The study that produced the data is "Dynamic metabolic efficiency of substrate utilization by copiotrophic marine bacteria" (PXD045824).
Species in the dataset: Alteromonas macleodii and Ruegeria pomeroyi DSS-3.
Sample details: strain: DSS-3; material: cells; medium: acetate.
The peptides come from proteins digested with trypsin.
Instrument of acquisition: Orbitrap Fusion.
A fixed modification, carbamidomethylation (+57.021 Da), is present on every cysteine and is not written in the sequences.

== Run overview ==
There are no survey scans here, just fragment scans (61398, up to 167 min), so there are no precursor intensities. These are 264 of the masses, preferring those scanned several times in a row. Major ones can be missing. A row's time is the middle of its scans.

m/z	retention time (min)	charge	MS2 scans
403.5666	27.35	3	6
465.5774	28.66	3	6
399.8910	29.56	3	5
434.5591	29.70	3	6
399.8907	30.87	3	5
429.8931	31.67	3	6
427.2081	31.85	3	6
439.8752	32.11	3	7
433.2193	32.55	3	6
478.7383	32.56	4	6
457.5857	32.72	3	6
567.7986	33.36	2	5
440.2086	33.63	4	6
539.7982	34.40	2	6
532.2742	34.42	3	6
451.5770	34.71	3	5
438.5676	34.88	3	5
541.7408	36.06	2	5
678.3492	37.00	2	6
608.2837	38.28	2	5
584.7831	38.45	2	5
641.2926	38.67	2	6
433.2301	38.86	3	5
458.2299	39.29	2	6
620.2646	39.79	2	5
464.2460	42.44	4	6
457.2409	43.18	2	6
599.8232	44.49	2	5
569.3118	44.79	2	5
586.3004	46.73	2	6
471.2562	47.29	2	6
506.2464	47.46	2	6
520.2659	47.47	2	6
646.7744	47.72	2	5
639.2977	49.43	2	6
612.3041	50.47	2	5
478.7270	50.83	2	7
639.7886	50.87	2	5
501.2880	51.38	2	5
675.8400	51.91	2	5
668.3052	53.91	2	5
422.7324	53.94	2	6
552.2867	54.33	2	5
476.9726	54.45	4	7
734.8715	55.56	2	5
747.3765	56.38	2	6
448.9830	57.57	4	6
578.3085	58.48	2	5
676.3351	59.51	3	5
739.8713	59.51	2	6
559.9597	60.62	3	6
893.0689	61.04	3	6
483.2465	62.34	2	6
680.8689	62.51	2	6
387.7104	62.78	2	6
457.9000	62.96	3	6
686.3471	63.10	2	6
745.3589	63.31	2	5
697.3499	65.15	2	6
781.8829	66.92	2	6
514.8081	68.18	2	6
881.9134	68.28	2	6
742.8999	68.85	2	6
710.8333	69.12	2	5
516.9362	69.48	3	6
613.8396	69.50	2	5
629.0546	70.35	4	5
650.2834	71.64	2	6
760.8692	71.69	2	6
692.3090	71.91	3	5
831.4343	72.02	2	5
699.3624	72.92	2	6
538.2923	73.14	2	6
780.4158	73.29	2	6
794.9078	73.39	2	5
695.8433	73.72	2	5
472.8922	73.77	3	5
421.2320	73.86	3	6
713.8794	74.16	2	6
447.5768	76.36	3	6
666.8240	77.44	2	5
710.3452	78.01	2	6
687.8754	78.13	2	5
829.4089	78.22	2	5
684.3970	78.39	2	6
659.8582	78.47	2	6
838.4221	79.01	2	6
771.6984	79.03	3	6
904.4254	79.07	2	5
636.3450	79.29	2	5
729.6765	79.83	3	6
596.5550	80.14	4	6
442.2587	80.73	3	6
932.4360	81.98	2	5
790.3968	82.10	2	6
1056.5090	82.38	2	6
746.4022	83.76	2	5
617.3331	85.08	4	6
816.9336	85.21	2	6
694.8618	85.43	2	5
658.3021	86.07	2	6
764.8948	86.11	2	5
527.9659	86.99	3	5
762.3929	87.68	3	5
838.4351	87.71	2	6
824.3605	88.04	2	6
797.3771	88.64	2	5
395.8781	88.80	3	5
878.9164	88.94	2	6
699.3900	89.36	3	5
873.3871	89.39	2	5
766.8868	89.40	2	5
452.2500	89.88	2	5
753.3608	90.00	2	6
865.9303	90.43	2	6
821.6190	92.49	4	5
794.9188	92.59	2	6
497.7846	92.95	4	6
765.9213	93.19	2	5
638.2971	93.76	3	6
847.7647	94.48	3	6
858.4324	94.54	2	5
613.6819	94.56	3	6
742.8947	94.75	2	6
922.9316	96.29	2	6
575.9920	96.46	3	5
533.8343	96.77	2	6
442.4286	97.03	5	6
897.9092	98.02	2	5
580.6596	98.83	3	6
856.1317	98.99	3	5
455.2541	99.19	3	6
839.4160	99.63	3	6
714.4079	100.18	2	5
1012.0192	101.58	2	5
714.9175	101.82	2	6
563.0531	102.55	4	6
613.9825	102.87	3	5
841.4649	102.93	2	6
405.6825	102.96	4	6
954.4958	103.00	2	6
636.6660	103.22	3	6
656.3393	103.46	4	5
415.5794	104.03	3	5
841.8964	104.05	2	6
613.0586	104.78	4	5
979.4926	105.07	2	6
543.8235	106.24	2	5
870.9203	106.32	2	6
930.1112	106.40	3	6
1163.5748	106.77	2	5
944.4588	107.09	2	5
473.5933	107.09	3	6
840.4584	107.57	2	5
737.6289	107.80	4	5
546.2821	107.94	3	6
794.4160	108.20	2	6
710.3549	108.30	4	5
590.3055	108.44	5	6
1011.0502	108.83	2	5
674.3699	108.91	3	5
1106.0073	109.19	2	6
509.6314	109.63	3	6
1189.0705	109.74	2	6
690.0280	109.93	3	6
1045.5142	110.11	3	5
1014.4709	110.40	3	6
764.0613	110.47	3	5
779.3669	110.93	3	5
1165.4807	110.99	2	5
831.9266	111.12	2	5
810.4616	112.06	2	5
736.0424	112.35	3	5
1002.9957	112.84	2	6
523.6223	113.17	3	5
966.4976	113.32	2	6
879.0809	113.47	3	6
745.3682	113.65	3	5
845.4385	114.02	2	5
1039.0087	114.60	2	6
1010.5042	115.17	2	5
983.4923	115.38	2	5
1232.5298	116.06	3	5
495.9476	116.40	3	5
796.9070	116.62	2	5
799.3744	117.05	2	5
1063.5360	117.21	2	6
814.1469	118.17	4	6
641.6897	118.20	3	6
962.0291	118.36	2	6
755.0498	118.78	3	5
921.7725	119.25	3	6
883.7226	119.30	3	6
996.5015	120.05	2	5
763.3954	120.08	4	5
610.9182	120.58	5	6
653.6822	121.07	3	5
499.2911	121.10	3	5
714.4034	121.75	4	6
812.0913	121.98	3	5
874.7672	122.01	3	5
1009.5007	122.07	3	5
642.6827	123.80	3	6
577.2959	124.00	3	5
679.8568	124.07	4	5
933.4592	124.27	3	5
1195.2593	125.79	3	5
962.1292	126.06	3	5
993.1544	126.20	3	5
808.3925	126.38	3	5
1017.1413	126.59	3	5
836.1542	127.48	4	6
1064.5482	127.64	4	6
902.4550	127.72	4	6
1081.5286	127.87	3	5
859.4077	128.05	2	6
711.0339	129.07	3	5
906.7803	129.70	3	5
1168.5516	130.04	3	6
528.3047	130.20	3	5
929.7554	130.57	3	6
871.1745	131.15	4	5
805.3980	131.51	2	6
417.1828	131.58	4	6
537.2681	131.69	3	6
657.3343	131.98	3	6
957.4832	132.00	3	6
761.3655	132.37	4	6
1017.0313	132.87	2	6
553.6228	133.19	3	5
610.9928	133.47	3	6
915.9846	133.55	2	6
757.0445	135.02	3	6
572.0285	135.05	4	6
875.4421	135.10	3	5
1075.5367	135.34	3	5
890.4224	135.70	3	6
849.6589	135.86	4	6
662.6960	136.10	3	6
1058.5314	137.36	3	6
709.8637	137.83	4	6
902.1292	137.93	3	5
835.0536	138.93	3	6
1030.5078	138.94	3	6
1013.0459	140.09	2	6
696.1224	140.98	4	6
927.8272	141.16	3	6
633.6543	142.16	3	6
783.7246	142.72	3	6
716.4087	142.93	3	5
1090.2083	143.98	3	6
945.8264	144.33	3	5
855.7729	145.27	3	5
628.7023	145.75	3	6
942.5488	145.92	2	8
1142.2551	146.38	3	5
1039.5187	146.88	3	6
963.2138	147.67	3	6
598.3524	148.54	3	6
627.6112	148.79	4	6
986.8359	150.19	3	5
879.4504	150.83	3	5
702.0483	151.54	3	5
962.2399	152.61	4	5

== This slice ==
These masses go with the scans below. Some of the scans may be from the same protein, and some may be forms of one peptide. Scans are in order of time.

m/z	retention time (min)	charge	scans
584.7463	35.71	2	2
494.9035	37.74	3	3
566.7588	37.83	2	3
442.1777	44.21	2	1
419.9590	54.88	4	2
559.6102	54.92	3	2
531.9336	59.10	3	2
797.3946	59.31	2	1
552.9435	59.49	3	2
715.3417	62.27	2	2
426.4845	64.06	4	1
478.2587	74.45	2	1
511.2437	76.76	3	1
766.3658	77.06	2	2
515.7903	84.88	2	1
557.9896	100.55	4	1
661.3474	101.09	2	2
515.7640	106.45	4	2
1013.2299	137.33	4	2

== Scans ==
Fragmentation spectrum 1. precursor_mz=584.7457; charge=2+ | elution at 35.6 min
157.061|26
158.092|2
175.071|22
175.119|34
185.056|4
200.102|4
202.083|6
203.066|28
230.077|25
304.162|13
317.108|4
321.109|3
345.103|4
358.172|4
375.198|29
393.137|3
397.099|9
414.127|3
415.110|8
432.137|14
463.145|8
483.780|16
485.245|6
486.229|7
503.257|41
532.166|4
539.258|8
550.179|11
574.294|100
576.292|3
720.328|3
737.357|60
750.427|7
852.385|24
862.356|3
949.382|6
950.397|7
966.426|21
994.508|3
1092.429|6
Sequence: SDNDYAQAER
Assignment confidence: almost certain
Alternatives: none found
Ions assigned: 175.119 [y1], 304.162 [y2], 375.198 [y3], 503.257 [y4], 574.294 [y5], 737.357 [y6], 852.385 [y7], 966.426 [y8], 203.066 [b2], 317.108 [b3], 432.137 [b4], 158.092 [y1-NH3], 358.172 [y3-NH3], 485.245 [y4-H2O], 486.229 [y4-NH3], 720.328 [y6-NH3], 185.056 [b2-H2O], 414.127 [b4-H2O], 415.110 [b4-NH3], 175.071 [a2], 200.102 [int AQ], 202.083 [int DN-CO], 230.077 [int DN], 345.103 [int DND]

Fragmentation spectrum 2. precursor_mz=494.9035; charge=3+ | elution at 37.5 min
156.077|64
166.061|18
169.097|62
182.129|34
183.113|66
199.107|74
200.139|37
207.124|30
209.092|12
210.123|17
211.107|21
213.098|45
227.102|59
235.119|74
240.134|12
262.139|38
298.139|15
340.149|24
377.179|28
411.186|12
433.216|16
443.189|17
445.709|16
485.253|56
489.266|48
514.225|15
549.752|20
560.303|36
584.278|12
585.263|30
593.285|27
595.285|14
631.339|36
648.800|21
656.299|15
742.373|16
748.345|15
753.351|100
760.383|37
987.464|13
Sequence: APEPTPHPAAATEGH
Assignment confidence: almost certain
Alternatives: none found
Ions assigned: 156.077 [y1], 213.098 [y2], 443.189 [y4], 514.225 [y5], 585.263 [y6], 656.299 [y7], 753.351 [y8], 377.179 [y8++], 445.709 [y9++], 987.464 [y10], 169.097 [b2], 298.139 [b3], 584.278 [y12-H2O++], 648.800 [y13-H2O++], 240.134 [int PAA], 433.216 [int PTPH]
Likely co-fragmented peptide: QVEAAGGIDK/2 at m/z 494.26, with 262.139 [y2], 489.266 [y5], 560.303 [y6], 631.339 [y7], 760.383 [y8]

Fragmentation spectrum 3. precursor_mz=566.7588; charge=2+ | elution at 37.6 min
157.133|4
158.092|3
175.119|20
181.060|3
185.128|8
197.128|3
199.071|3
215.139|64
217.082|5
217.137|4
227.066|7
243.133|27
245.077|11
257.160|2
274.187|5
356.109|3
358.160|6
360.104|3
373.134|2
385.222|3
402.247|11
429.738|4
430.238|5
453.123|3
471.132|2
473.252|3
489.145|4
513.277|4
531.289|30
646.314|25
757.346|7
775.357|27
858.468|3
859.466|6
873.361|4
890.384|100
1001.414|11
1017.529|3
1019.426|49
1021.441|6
Sequence: IEDEDEQVR
Assignment confidence: almost certain
Alternatives: none found
Ions assigned: 175.119 [y1], 274.187 [y2], 402.247 [y3], 531.289 [y4], 646.314 [y5], 775.357 [y6], 890.384 [y7], 1019.426 [y8], 243.133 [b2], 358.160 [b3], 158.092 [y1-NH3], 257.160 [y2-NH3], 385.222 [y3-NH3], 513.277 [y4-H2O], 757.346 [y6-H2O], 873.361 [y7-NH3], 1001.414 [y8-H2O], 215.139 [a2], 217.082 [int ED-CO], 227.066 [int ED-H2O], 245.077 [int ED], 360.104 [int DED], 373.134 [int DEQ], 489.145 [int EDED]

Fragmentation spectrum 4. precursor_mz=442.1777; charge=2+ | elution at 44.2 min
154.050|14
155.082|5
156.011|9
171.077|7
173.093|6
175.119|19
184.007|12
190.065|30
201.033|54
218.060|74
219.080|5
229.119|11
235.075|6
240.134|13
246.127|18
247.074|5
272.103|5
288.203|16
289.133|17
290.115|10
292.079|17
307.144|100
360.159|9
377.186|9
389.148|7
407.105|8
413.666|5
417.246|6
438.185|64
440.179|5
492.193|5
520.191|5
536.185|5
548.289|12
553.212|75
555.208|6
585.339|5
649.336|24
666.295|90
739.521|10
Sequence: GCLDMCK
Assignment confidence: almost certain
Alternatives: none found
Ions assigned: 307.144 [y2], 438.185 [y3], 553.212 [y4], 666.295 [y5], 413.666 [y6++], 218.060 [b2], 289.133 [y2-H2O], 290.115 [y2-NH3], 536.185 [y4-NH3], 190.065 [a2], 219.080 [int DM-CO], 229.119 [int LD], 247.074 [int DM], 292.079 [int MC], 360.159 [int LDM], 389.148 [int CLD], 407.105 [int DMC], 520.191 [int CLDM]

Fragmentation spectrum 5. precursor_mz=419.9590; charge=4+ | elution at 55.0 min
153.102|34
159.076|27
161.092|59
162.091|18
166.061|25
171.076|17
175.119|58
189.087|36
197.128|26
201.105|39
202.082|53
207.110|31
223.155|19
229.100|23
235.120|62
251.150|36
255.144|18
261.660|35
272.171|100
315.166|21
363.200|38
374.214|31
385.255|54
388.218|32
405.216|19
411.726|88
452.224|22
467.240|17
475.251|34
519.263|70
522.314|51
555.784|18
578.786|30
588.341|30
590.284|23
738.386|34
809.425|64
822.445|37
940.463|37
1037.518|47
Sequence: STSNIHPMASEHLPR
Assignment confidence: almost certain
Alternatives: none found
Ions assigned: 175.119 [y1], 272.171 [y2], 385.255 [y3], 522.314 [y4], 261.660 [y4++], 738.386 [y6], 809.425 [y7], 405.216 [y7++], 940.463 [y8], 1037.518 [y9], 519.263 [y9++], 189.087 [b2], 255.144 [y2-NH3], 578.786 [y10-H2O++], 171.076 [b2-H2O], 161.092 [a2], 159.076 [int AS], 201.105 [int PM-CO], 202.082 [int SN], 223.155 [int IH-CO], 229.100 [int PM], 235.120 [int HP], 251.150 [int IH], 315.166 [int SNI], 452.224 [int SNIH]

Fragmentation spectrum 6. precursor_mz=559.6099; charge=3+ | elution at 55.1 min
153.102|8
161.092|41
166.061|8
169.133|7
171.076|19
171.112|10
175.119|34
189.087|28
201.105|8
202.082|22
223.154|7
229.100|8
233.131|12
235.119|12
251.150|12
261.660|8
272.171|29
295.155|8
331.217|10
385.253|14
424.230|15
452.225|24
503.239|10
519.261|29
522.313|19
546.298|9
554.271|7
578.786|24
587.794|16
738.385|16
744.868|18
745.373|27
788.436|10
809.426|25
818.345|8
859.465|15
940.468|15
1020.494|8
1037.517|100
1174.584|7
Same neutral mass as scan 5, at another charge and at about the same time. Shared peaks include that scan's y3, y4, y4++, y6, y7, y8, y9 and y9++.
Sequence: STSNIHPMASEHLPR
Assignment confidence: almost certain
Alternatives: none found
Ions assigned: 175.119 [y1], 272.171 [y2], 385.253 [y3], 522.313 [y4], 261.660 [y4++], 738.385 [y6], 809.426 [y7], 940.468 [y8], 1037.517 [y9], 519.261 [y9++], 1174.584 [y10], 587.794 [y10++], 744.868 [y13++], 189.087 [b2], 503.239 [b5], 1020.494 [y9-NH3], 578.786 [y10-H2O++], 171.076 [b2-H2O], 161.092 [a2], 201.105 [int PM-CO], 202.082 [int SN], 223.154 [int IH-CO], 229.100 [int PM], 235.119 [int HP], 251.150 [int IH], 452.225 [int SNIH], 745.373 [y13++ isotope]

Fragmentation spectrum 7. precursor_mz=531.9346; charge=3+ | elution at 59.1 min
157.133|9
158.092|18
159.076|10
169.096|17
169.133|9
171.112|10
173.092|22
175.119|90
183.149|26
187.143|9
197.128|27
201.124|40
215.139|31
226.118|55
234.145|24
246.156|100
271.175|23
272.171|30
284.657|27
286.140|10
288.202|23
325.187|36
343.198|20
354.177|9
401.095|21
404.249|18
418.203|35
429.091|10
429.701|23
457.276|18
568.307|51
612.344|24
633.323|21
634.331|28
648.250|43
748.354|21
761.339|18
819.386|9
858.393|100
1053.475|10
Sequence: LTQPQPAPLDDGDAR
Assignment confidence: almost certain
Alternatives: none found
Ions assigned: 175.119 [y1], 246.156 [y2], 418.203 [y4], 648.250 [y6], 761.339 [y7], 858.393 [y8], 429.701 [y8++], 215.139 [b2], 343.198 [b3], 568.307 [b5], 158.092 [y1-NH3], 197.128 [b2-H2O], 325.187 [b3-H2O], 187.143 [a2], 169.096 [int PA], 226.118 [int QP], 354.177 [int QPQ]

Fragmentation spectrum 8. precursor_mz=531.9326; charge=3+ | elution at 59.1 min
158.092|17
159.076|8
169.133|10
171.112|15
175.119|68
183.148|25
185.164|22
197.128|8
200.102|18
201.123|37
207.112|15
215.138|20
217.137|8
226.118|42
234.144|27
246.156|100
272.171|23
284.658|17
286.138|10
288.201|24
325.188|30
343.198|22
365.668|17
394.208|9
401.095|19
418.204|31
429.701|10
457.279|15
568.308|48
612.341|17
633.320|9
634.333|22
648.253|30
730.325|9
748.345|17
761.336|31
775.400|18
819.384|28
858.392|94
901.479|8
The same precursor as scan 7 and at about the same time. The peaks in common include that scan's b5, y1, y2, y4, y6, y7, y8 and y8++.
Sequence: LTQPQPAPLDDGDAR
Assignment confidence: almost certain
Alternatives: none found
Ions assigned: 175.119 [y1], 246.156 [y2], 418.204 [y4], 648.253 [y6], 761.336 [y7], 858.392 [y8], 429.701 [y8++], 215.138 [b2], 343.198 [b3], 568.308 [b5], 158.092 [y1-NH3], 197.128 [b2-H2O], 325.188 [b3-H2O], 226.118 [int QP], 394.208 [int PQPA]

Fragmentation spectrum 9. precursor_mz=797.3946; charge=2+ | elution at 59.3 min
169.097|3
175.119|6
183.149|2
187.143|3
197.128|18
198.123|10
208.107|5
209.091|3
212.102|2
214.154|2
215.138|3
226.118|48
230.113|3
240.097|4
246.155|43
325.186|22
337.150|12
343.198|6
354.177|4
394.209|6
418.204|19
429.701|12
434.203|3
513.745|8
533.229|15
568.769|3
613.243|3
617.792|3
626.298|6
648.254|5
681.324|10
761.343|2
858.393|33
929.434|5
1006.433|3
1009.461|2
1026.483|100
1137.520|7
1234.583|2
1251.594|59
Same neutral mass as scan 8, at another charge and at about the same time. Shared peaks include that scan's b3, y1, y2, y4, y6, y7, y8 and y8++.
Sequence: LTQPQPAPLDDGDAR
Assignment confidence: almost certain
Alternatives: none found
Ions assigned: 175.119 [y1], 246.155 [y2], 418.204 [y4], 533.229 [y5], 648.254 [y6], 761.343 [y7], 858.393 [y8], 429.701 [y8++], 929.434 [y9], 1026.483 [y10], 513.745 [y10++], 1251.594 [y12], 626.298 [y12++], 215.138 [b2], 343.198 [b3], 1009.461 [y10-NH3], 1137.520 [y11-NH3], 568.769 [y11-H2O++], 617.792 [y12-NH3++], 681.324 [y13-H2O++], 197.128 [b2-H2O], 325.186 [b3-H2O], 187.143 [a2], 169.097 [int PA], 198.123 [int QP-CO], 212.102 [int TQ-H2O], 226.118 [int QP], 230.113 [int TQ], 354.177 [int QPQ], 394.209 [int PQPA], 613.243 [int PLDDGD]

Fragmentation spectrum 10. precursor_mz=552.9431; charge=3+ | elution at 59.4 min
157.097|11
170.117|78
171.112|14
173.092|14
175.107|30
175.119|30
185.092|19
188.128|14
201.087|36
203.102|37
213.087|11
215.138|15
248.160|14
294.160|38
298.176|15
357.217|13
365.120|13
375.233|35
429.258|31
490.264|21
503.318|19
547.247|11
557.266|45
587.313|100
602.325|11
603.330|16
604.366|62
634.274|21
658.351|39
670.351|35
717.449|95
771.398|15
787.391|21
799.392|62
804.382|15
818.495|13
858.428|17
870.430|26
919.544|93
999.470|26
Sequence: ARAEELEAEAPDTVR
Assignment confidence: almost certain
Alternatives: none found
Ions assigned: 175.119 [y1], 375.233 [y3], 490.264 [y4], 587.313 [y5], 294.160 [y5++], 658.351 [y6], 787.391 [y7], 858.428 [y8], 557.266 [b5], 670.351 [b6], 799.392 [b7], 870.430 [b8], 999.470 [b9], 771.398 [a7], 173.092 [int AE-CO], 185.092 [int PD-CO], 201.087 [int AE], 213.087 [int PD]

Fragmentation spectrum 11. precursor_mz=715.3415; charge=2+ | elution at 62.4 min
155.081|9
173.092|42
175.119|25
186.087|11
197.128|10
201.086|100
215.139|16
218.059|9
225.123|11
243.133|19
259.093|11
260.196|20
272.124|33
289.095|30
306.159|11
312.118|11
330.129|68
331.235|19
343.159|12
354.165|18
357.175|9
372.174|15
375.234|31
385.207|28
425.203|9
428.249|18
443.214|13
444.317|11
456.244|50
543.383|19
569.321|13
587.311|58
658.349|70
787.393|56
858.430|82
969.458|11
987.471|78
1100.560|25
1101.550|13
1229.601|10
Compared with scan 10, the neutral mass is about 227.14 Da lighter. Shared peaks include that scan's y1, y3, y5, y6, y7 and y8. Moved by the same mass: scan 10's b5 to 330.129 (b3 here), b6 to 443.214 (b4 here).
Sequence: AEELEAEAPDTVR
Assignment confidence: almost certain
Alternatives: none found
Ions assigned: 175.119 [y1], 375.234 [y3], 587.311 [y5], 658.349 [y6], 787.393 [y7], 858.430 [y8], 987.471 [y9], 1100.560 [y10], 1229.601 [y11], 201.086 [b2], 330.129 [b3], 443.214 [b4], 969.458 [y9-H2O], 312.118 [b3-H2O], 425.203 [b4-H2O], 173.092 [a2], 215.139 [int EL-CO], 225.123 [int EL-H2O], 243.133 [int EL], 259.093 [int EE], 272.124 [int AEA], 354.165 [int EEL-H2O], 372.174 [int EEL]

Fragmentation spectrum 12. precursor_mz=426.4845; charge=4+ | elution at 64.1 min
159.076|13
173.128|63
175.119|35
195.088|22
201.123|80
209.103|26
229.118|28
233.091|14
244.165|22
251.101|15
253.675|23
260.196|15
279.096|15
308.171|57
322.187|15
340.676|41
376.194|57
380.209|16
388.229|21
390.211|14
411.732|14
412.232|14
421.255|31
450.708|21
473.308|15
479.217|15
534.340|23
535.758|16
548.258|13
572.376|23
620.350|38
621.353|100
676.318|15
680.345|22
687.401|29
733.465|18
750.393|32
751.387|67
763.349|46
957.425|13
Sequence: VAHLIVLGHSQCGGVR
Assignment confidence: almost certain
Alternatives: none found
Ions assigned: 175.119 [y1], 388.229 [y4], 548.258 [y5], 676.318 [y6], 763.349 [y7], 450.708 [y8++], 957.425 [y9], 479.217 [y9++], 535.758 [y10++], 308.171 [b3], 421.255 [b4], 534.340 [b5], 322.187 [int AHL]

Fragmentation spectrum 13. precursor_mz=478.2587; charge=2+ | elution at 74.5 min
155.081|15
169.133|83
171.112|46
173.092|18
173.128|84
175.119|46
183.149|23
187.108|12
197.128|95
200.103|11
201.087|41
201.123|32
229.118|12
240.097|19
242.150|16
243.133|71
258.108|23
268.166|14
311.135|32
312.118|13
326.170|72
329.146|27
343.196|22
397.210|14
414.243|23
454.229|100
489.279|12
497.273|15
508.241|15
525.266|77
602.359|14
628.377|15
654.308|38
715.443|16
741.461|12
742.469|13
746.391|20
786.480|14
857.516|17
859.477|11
Sequence: no confident match

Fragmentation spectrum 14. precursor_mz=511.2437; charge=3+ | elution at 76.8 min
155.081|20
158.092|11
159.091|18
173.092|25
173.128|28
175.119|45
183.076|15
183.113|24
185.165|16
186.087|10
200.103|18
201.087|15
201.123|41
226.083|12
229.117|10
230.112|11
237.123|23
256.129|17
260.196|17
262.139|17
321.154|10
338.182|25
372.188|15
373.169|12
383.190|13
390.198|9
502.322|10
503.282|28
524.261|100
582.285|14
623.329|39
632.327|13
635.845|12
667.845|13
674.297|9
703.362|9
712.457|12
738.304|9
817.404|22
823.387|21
Sequence: ATTYTENQVWYR
Assignment confidence: highly likely
Alternatives: none found
Ions assigned: 175.119 [y1], 338.182 [y2], 524.261 [y3], 623.329 [y4], 173.092 [b2], 158.092 [y1-NH3], 321.154 [y2-NH3], 155.081 [b2-H2O], 256.129 [b3-H2O], 159.091 [immonium W]

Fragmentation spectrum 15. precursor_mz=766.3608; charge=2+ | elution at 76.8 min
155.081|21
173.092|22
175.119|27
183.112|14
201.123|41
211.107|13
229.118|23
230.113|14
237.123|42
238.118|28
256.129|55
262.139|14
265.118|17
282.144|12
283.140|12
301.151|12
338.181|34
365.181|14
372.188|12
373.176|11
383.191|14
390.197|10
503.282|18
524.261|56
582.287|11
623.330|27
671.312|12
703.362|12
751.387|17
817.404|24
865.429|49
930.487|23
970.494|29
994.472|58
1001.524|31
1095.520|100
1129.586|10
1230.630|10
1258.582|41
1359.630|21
The same neutral mass as scan 14, at another charge and at about the same time. Shared peaks include that scan's b2, y1, y2, y3 and y4.
Sequence: ATTYTENQVWYR
Assignment confidence: almost certain
Alternatives: none found
Ions assigned: 175.119 [y1], 338.181 [y2], 524.261 [y3], 623.330 [y4], 751.387 [y5], 865.429 [y6], 994.472 [y7], 1095.520 [y8], 1258.582 [y9], 1359.630 [y10], 173.092 [b2], 671.312 [y10-H2O++], 155.081 [b2-H2O], 256.129 [b3-H2O], 237.123 [int TY-CO], 265.118 [int TY]
Likely co-fragmented peptide: EVATQALNAELQDK/2 at m/z 765.39, with 229.118 [b2], 262.139 [y2], 390.197 [y3], 503.282 [y4], 703.362 [y6], 817.404 [y7], 930.487 [y8], 1001.524 [y9], 1129.586 [y10], 1230.630 [y11]

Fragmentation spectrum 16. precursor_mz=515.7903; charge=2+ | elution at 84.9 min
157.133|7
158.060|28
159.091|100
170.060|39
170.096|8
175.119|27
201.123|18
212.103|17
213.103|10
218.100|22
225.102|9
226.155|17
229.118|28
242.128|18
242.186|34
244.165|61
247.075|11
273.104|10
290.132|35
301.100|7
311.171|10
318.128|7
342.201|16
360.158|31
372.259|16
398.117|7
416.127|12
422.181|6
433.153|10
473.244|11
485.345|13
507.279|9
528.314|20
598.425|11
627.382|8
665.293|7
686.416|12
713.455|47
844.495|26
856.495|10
Sequence: WMDILKPK
Assignment confidence: almost certain
Alternatives: none found
Ions assigned: 244.165 [y2], 372.259 [y3], 485.345 [y4], 598.425 [y5], 713.455 [y6], 844.495 [y7], 318.128 [b2], 433.153 [b3], 226.155 [y2-H2O], 290.132 [a2], 507.279 [prec-NH3++], 201.123 [int DI-CO], 229.118 [int DI], 242.186 [int LK], 247.075 [int MD], 342.201 [int DIL], 360.158 [int MDI], 473.244 [int MDIL], 159.091 [immonium W]

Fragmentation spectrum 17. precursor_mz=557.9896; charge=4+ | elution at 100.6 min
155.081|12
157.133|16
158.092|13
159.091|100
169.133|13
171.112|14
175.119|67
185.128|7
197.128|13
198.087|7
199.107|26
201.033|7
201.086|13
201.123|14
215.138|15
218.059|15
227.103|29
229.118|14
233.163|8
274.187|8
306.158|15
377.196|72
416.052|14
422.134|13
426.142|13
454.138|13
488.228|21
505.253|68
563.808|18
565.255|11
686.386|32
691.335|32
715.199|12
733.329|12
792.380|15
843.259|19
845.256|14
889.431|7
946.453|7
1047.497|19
Sequence: unknown

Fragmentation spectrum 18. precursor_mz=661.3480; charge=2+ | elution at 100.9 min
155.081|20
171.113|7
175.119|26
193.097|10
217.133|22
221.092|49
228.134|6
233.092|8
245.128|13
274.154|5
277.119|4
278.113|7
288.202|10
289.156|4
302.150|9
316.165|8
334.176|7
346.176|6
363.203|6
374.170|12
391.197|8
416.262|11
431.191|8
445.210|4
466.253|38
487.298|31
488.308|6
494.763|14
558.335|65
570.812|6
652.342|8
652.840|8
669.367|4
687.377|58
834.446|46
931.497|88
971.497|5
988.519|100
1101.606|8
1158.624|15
Sequence: YGLGPFEAAQLR
Assignment confidence: almost certain
Alternatives: none found
Ions assigned: 175.119 [y1], 288.202 [y2], 416.262 [y3], 487.298 [y4], 558.335 [y5], 687.377 [y6], 834.446 [y7], 931.497 [y8], 466.253 [y8++], 988.519 [y9], 494.763 [y9++], 1101.606 [y10], 1158.624 [y11], 221.092 [b2], 334.176 [b3], 391.197 [b4], 669.367 [y6-H2O], 971.497 [y9-NH3], 570.812 [y11-H2O++], 316.165 [b3-H2O], 193.097 [a2], 363.203 [a4], 652.342 [prec-H2O++], 652.840 [prec-NH3++], 155.081 [int GP], 171.113 [int GL], 217.133 [int PF-CO], 228.134 [int GLG], 245.128 [int PF], 277.119 [int FE], 302.150 [int GPF], 374.170 [int PFE], 431.191 [int GPFE], 445.210 [int PFEA]

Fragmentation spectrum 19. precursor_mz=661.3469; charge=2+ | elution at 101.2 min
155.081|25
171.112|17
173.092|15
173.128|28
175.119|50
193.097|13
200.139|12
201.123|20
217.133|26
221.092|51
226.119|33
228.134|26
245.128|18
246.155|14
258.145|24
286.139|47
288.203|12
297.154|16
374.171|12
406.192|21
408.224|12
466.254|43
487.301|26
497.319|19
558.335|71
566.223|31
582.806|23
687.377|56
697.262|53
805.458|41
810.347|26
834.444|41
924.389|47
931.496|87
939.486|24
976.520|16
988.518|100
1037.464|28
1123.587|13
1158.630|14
Same precursor as scan 18 and at about the same time. The peaks in common include that scan's y4, y5, y6, y7, y8, y8++, y9 and y11.
Sequence: YGLGPFEAAQLR
Assignment confidence: almost certain
Alternatives: none found
Ions assigned: 175.119 [y1], 288.203 [y2], 487.301 [y4], 558.335 [y5], 687.377 [y6], 834.444 [y7], 931.496 [y8], 466.254 [y8++], 988.518 [y9], 1158.630 [y11], 221.092 [b2], 193.097 [a2], 155.081 [int GP], 171.112 [int GL], 217.133 [int PF-CO], 228.134 [int GLG], 245.128 [int PF], 374.171 [int PFE]

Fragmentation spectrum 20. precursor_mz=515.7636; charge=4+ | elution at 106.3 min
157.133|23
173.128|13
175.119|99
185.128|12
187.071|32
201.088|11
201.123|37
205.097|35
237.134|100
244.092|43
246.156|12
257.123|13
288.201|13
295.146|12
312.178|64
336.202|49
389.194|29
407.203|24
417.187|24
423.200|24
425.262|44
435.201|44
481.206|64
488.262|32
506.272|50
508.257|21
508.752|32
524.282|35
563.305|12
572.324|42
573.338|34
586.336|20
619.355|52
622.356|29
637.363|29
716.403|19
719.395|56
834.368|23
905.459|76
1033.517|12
Sequence: VHVTSIFGADQGEFFIHR
Assignment confidence: almost certain
Alternatives: none found
Ions assigned: 175.119 [y1], 312.178 [y2], 425.262 [y3], 572.324 [y4], 719.395 [y5], 905.459 [y7], 1033.517 [y8], 407.203 [y10+++], 237.134 [b2], 336.202 [b3], 524.282 [b5], 637.363 [b6], 295.146 [y2-NH3], 508.257 [y8-H2O++], 508.752 [y8-NH3++], 506.272 [b5-H2O], 619.355 [b6-H2O], 173.128 [int VT-CO], 187.071 [int AD], 201.123 [int VT], 205.097 [int FG], 244.092 [int DQ], 481.206 [int GEFF]

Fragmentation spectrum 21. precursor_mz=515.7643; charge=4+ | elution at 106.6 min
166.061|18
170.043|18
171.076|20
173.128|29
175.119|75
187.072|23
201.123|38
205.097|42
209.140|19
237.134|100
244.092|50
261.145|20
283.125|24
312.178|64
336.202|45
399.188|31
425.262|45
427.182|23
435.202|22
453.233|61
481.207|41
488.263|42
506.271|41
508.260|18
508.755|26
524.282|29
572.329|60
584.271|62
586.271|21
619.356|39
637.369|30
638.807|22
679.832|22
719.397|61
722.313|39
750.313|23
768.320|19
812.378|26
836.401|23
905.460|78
Same precursor as scan 20 and at about the same time. Shared peaks include that scan's b5, b6, y1, y2, y3, y4, y5 and y7.
Sequence: VHVTSIFGADQGEFFIHR
Assignment confidence: almost certain
Alternatives: none found
Ions assigned: 175.119 [y1], 312.178 [y2], 425.262 [y3], 572.329 [y4], 719.397 [y5], 905.460 [y7], 453.233 [y7++], 638.807 [y11++], 237.134 [b2], 336.202 [b3], 524.282 [b5], 637.369 [b6], 508.260 [y8-H2O++], 508.755 [y8-NH3++], 506.271 [b5-H2O], 619.356 [b6-H2O], 209.140 [a2], 173.128 [int VT-CO], 187.072 [int AD], 201.123 [int VT], 205.097 [int FG], 244.092 [int DQ], 481.207 [int GEFF]

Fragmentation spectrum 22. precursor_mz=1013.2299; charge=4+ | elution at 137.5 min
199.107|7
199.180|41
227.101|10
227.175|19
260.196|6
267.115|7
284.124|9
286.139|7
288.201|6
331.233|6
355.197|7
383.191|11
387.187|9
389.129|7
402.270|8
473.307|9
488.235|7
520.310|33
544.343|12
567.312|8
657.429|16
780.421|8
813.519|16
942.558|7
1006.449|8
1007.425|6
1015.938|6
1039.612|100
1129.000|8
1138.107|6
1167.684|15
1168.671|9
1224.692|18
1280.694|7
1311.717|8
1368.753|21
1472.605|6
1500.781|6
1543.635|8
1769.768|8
Sequence: not identified

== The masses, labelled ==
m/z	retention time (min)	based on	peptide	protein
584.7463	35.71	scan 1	SDNDYAQAER	Co-chaperone DjlA N-terminal domain-containing protein (Q5LTV3)
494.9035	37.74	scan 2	APEPTPHPAAATEGH	Uncharacterized protein (Q5LVQ6)
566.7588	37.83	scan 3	IEDEDEQVR	Carbonic anhydrase (Q5LM49)
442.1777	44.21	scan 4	GCLDMCK	Carbonic anhydrase (Q5LM49)
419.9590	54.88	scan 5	STSNIHPMASEHLPR	Uncharacterized protein (Q5LVQ6)
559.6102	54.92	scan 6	STSNIHPMASEHLPR	Uncharacterized protein (Q5LVQ6)
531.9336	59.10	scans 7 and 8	LTQPQPAPLDDGDAR	Co-chaperone DjlA N-terminal domain-containing protein (Q5LTV3)
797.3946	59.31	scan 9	LTQPQPAPLDDGDAR	Co-chaperone DjlA N-terminal domain-containing protein (Q5LTV3)
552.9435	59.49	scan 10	ARAEELEAEAPDTVR	Co-chaperone DjlA N-terminal domain-containing protein (Q5LTV3)
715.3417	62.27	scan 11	AEELEAEAPDTVR	Co-chaperone DjlA N-terminal domain-containing protein (Q5LTV3)
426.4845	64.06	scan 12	VAHLIVLGHSQCGGVR	Carbonic anhydrase (Q5LM49)
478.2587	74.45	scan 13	no label	-
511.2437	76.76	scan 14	ATTYTENQVWYR	Carbonic anhydrase (Q5LM49)
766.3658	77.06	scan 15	ATTYTENQVWYR	Carbonic anhydrase (Q5LM49)
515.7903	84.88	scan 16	WMDILKPK	Carbonic anhydrase (Q5LM49)
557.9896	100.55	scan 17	no label	-
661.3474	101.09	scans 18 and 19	YGLGPFEAAQLR	Co-chaperone DjlA N-terminal domain-containing protein (Q5LTV3)
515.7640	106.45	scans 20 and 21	VHVTSIFGADQGEFFIHR	Carbonic anhydrase (Q5LM49)
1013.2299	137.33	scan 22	no label	-

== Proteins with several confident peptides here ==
- Scans 1, 7, 8, 9, 10, 11, 18 and 19: 5 peptides of Co-chaperone DjlA N-terminal domain-containing protein (SPO1309, Q5LTV3). These scans cover residues 9-23, 36-45 and 56-82 of its 145 residues.
- Scans 2, 5 and 6: 2 peptides of Uncharacterized protein (SPO0644, Q5LVQ6). These scans cover residues 2-16 and 127-141 of its 141 residues.
- Scans 3, 4, 12, 14, 15, 16, 20 and 21: 6 peptides of Carbonic anhydrase (SPO3715, Q5LM49). These scans cover residues 20-31, 52-69, 100-122, 138-145 and 152-160 of its 216 residues.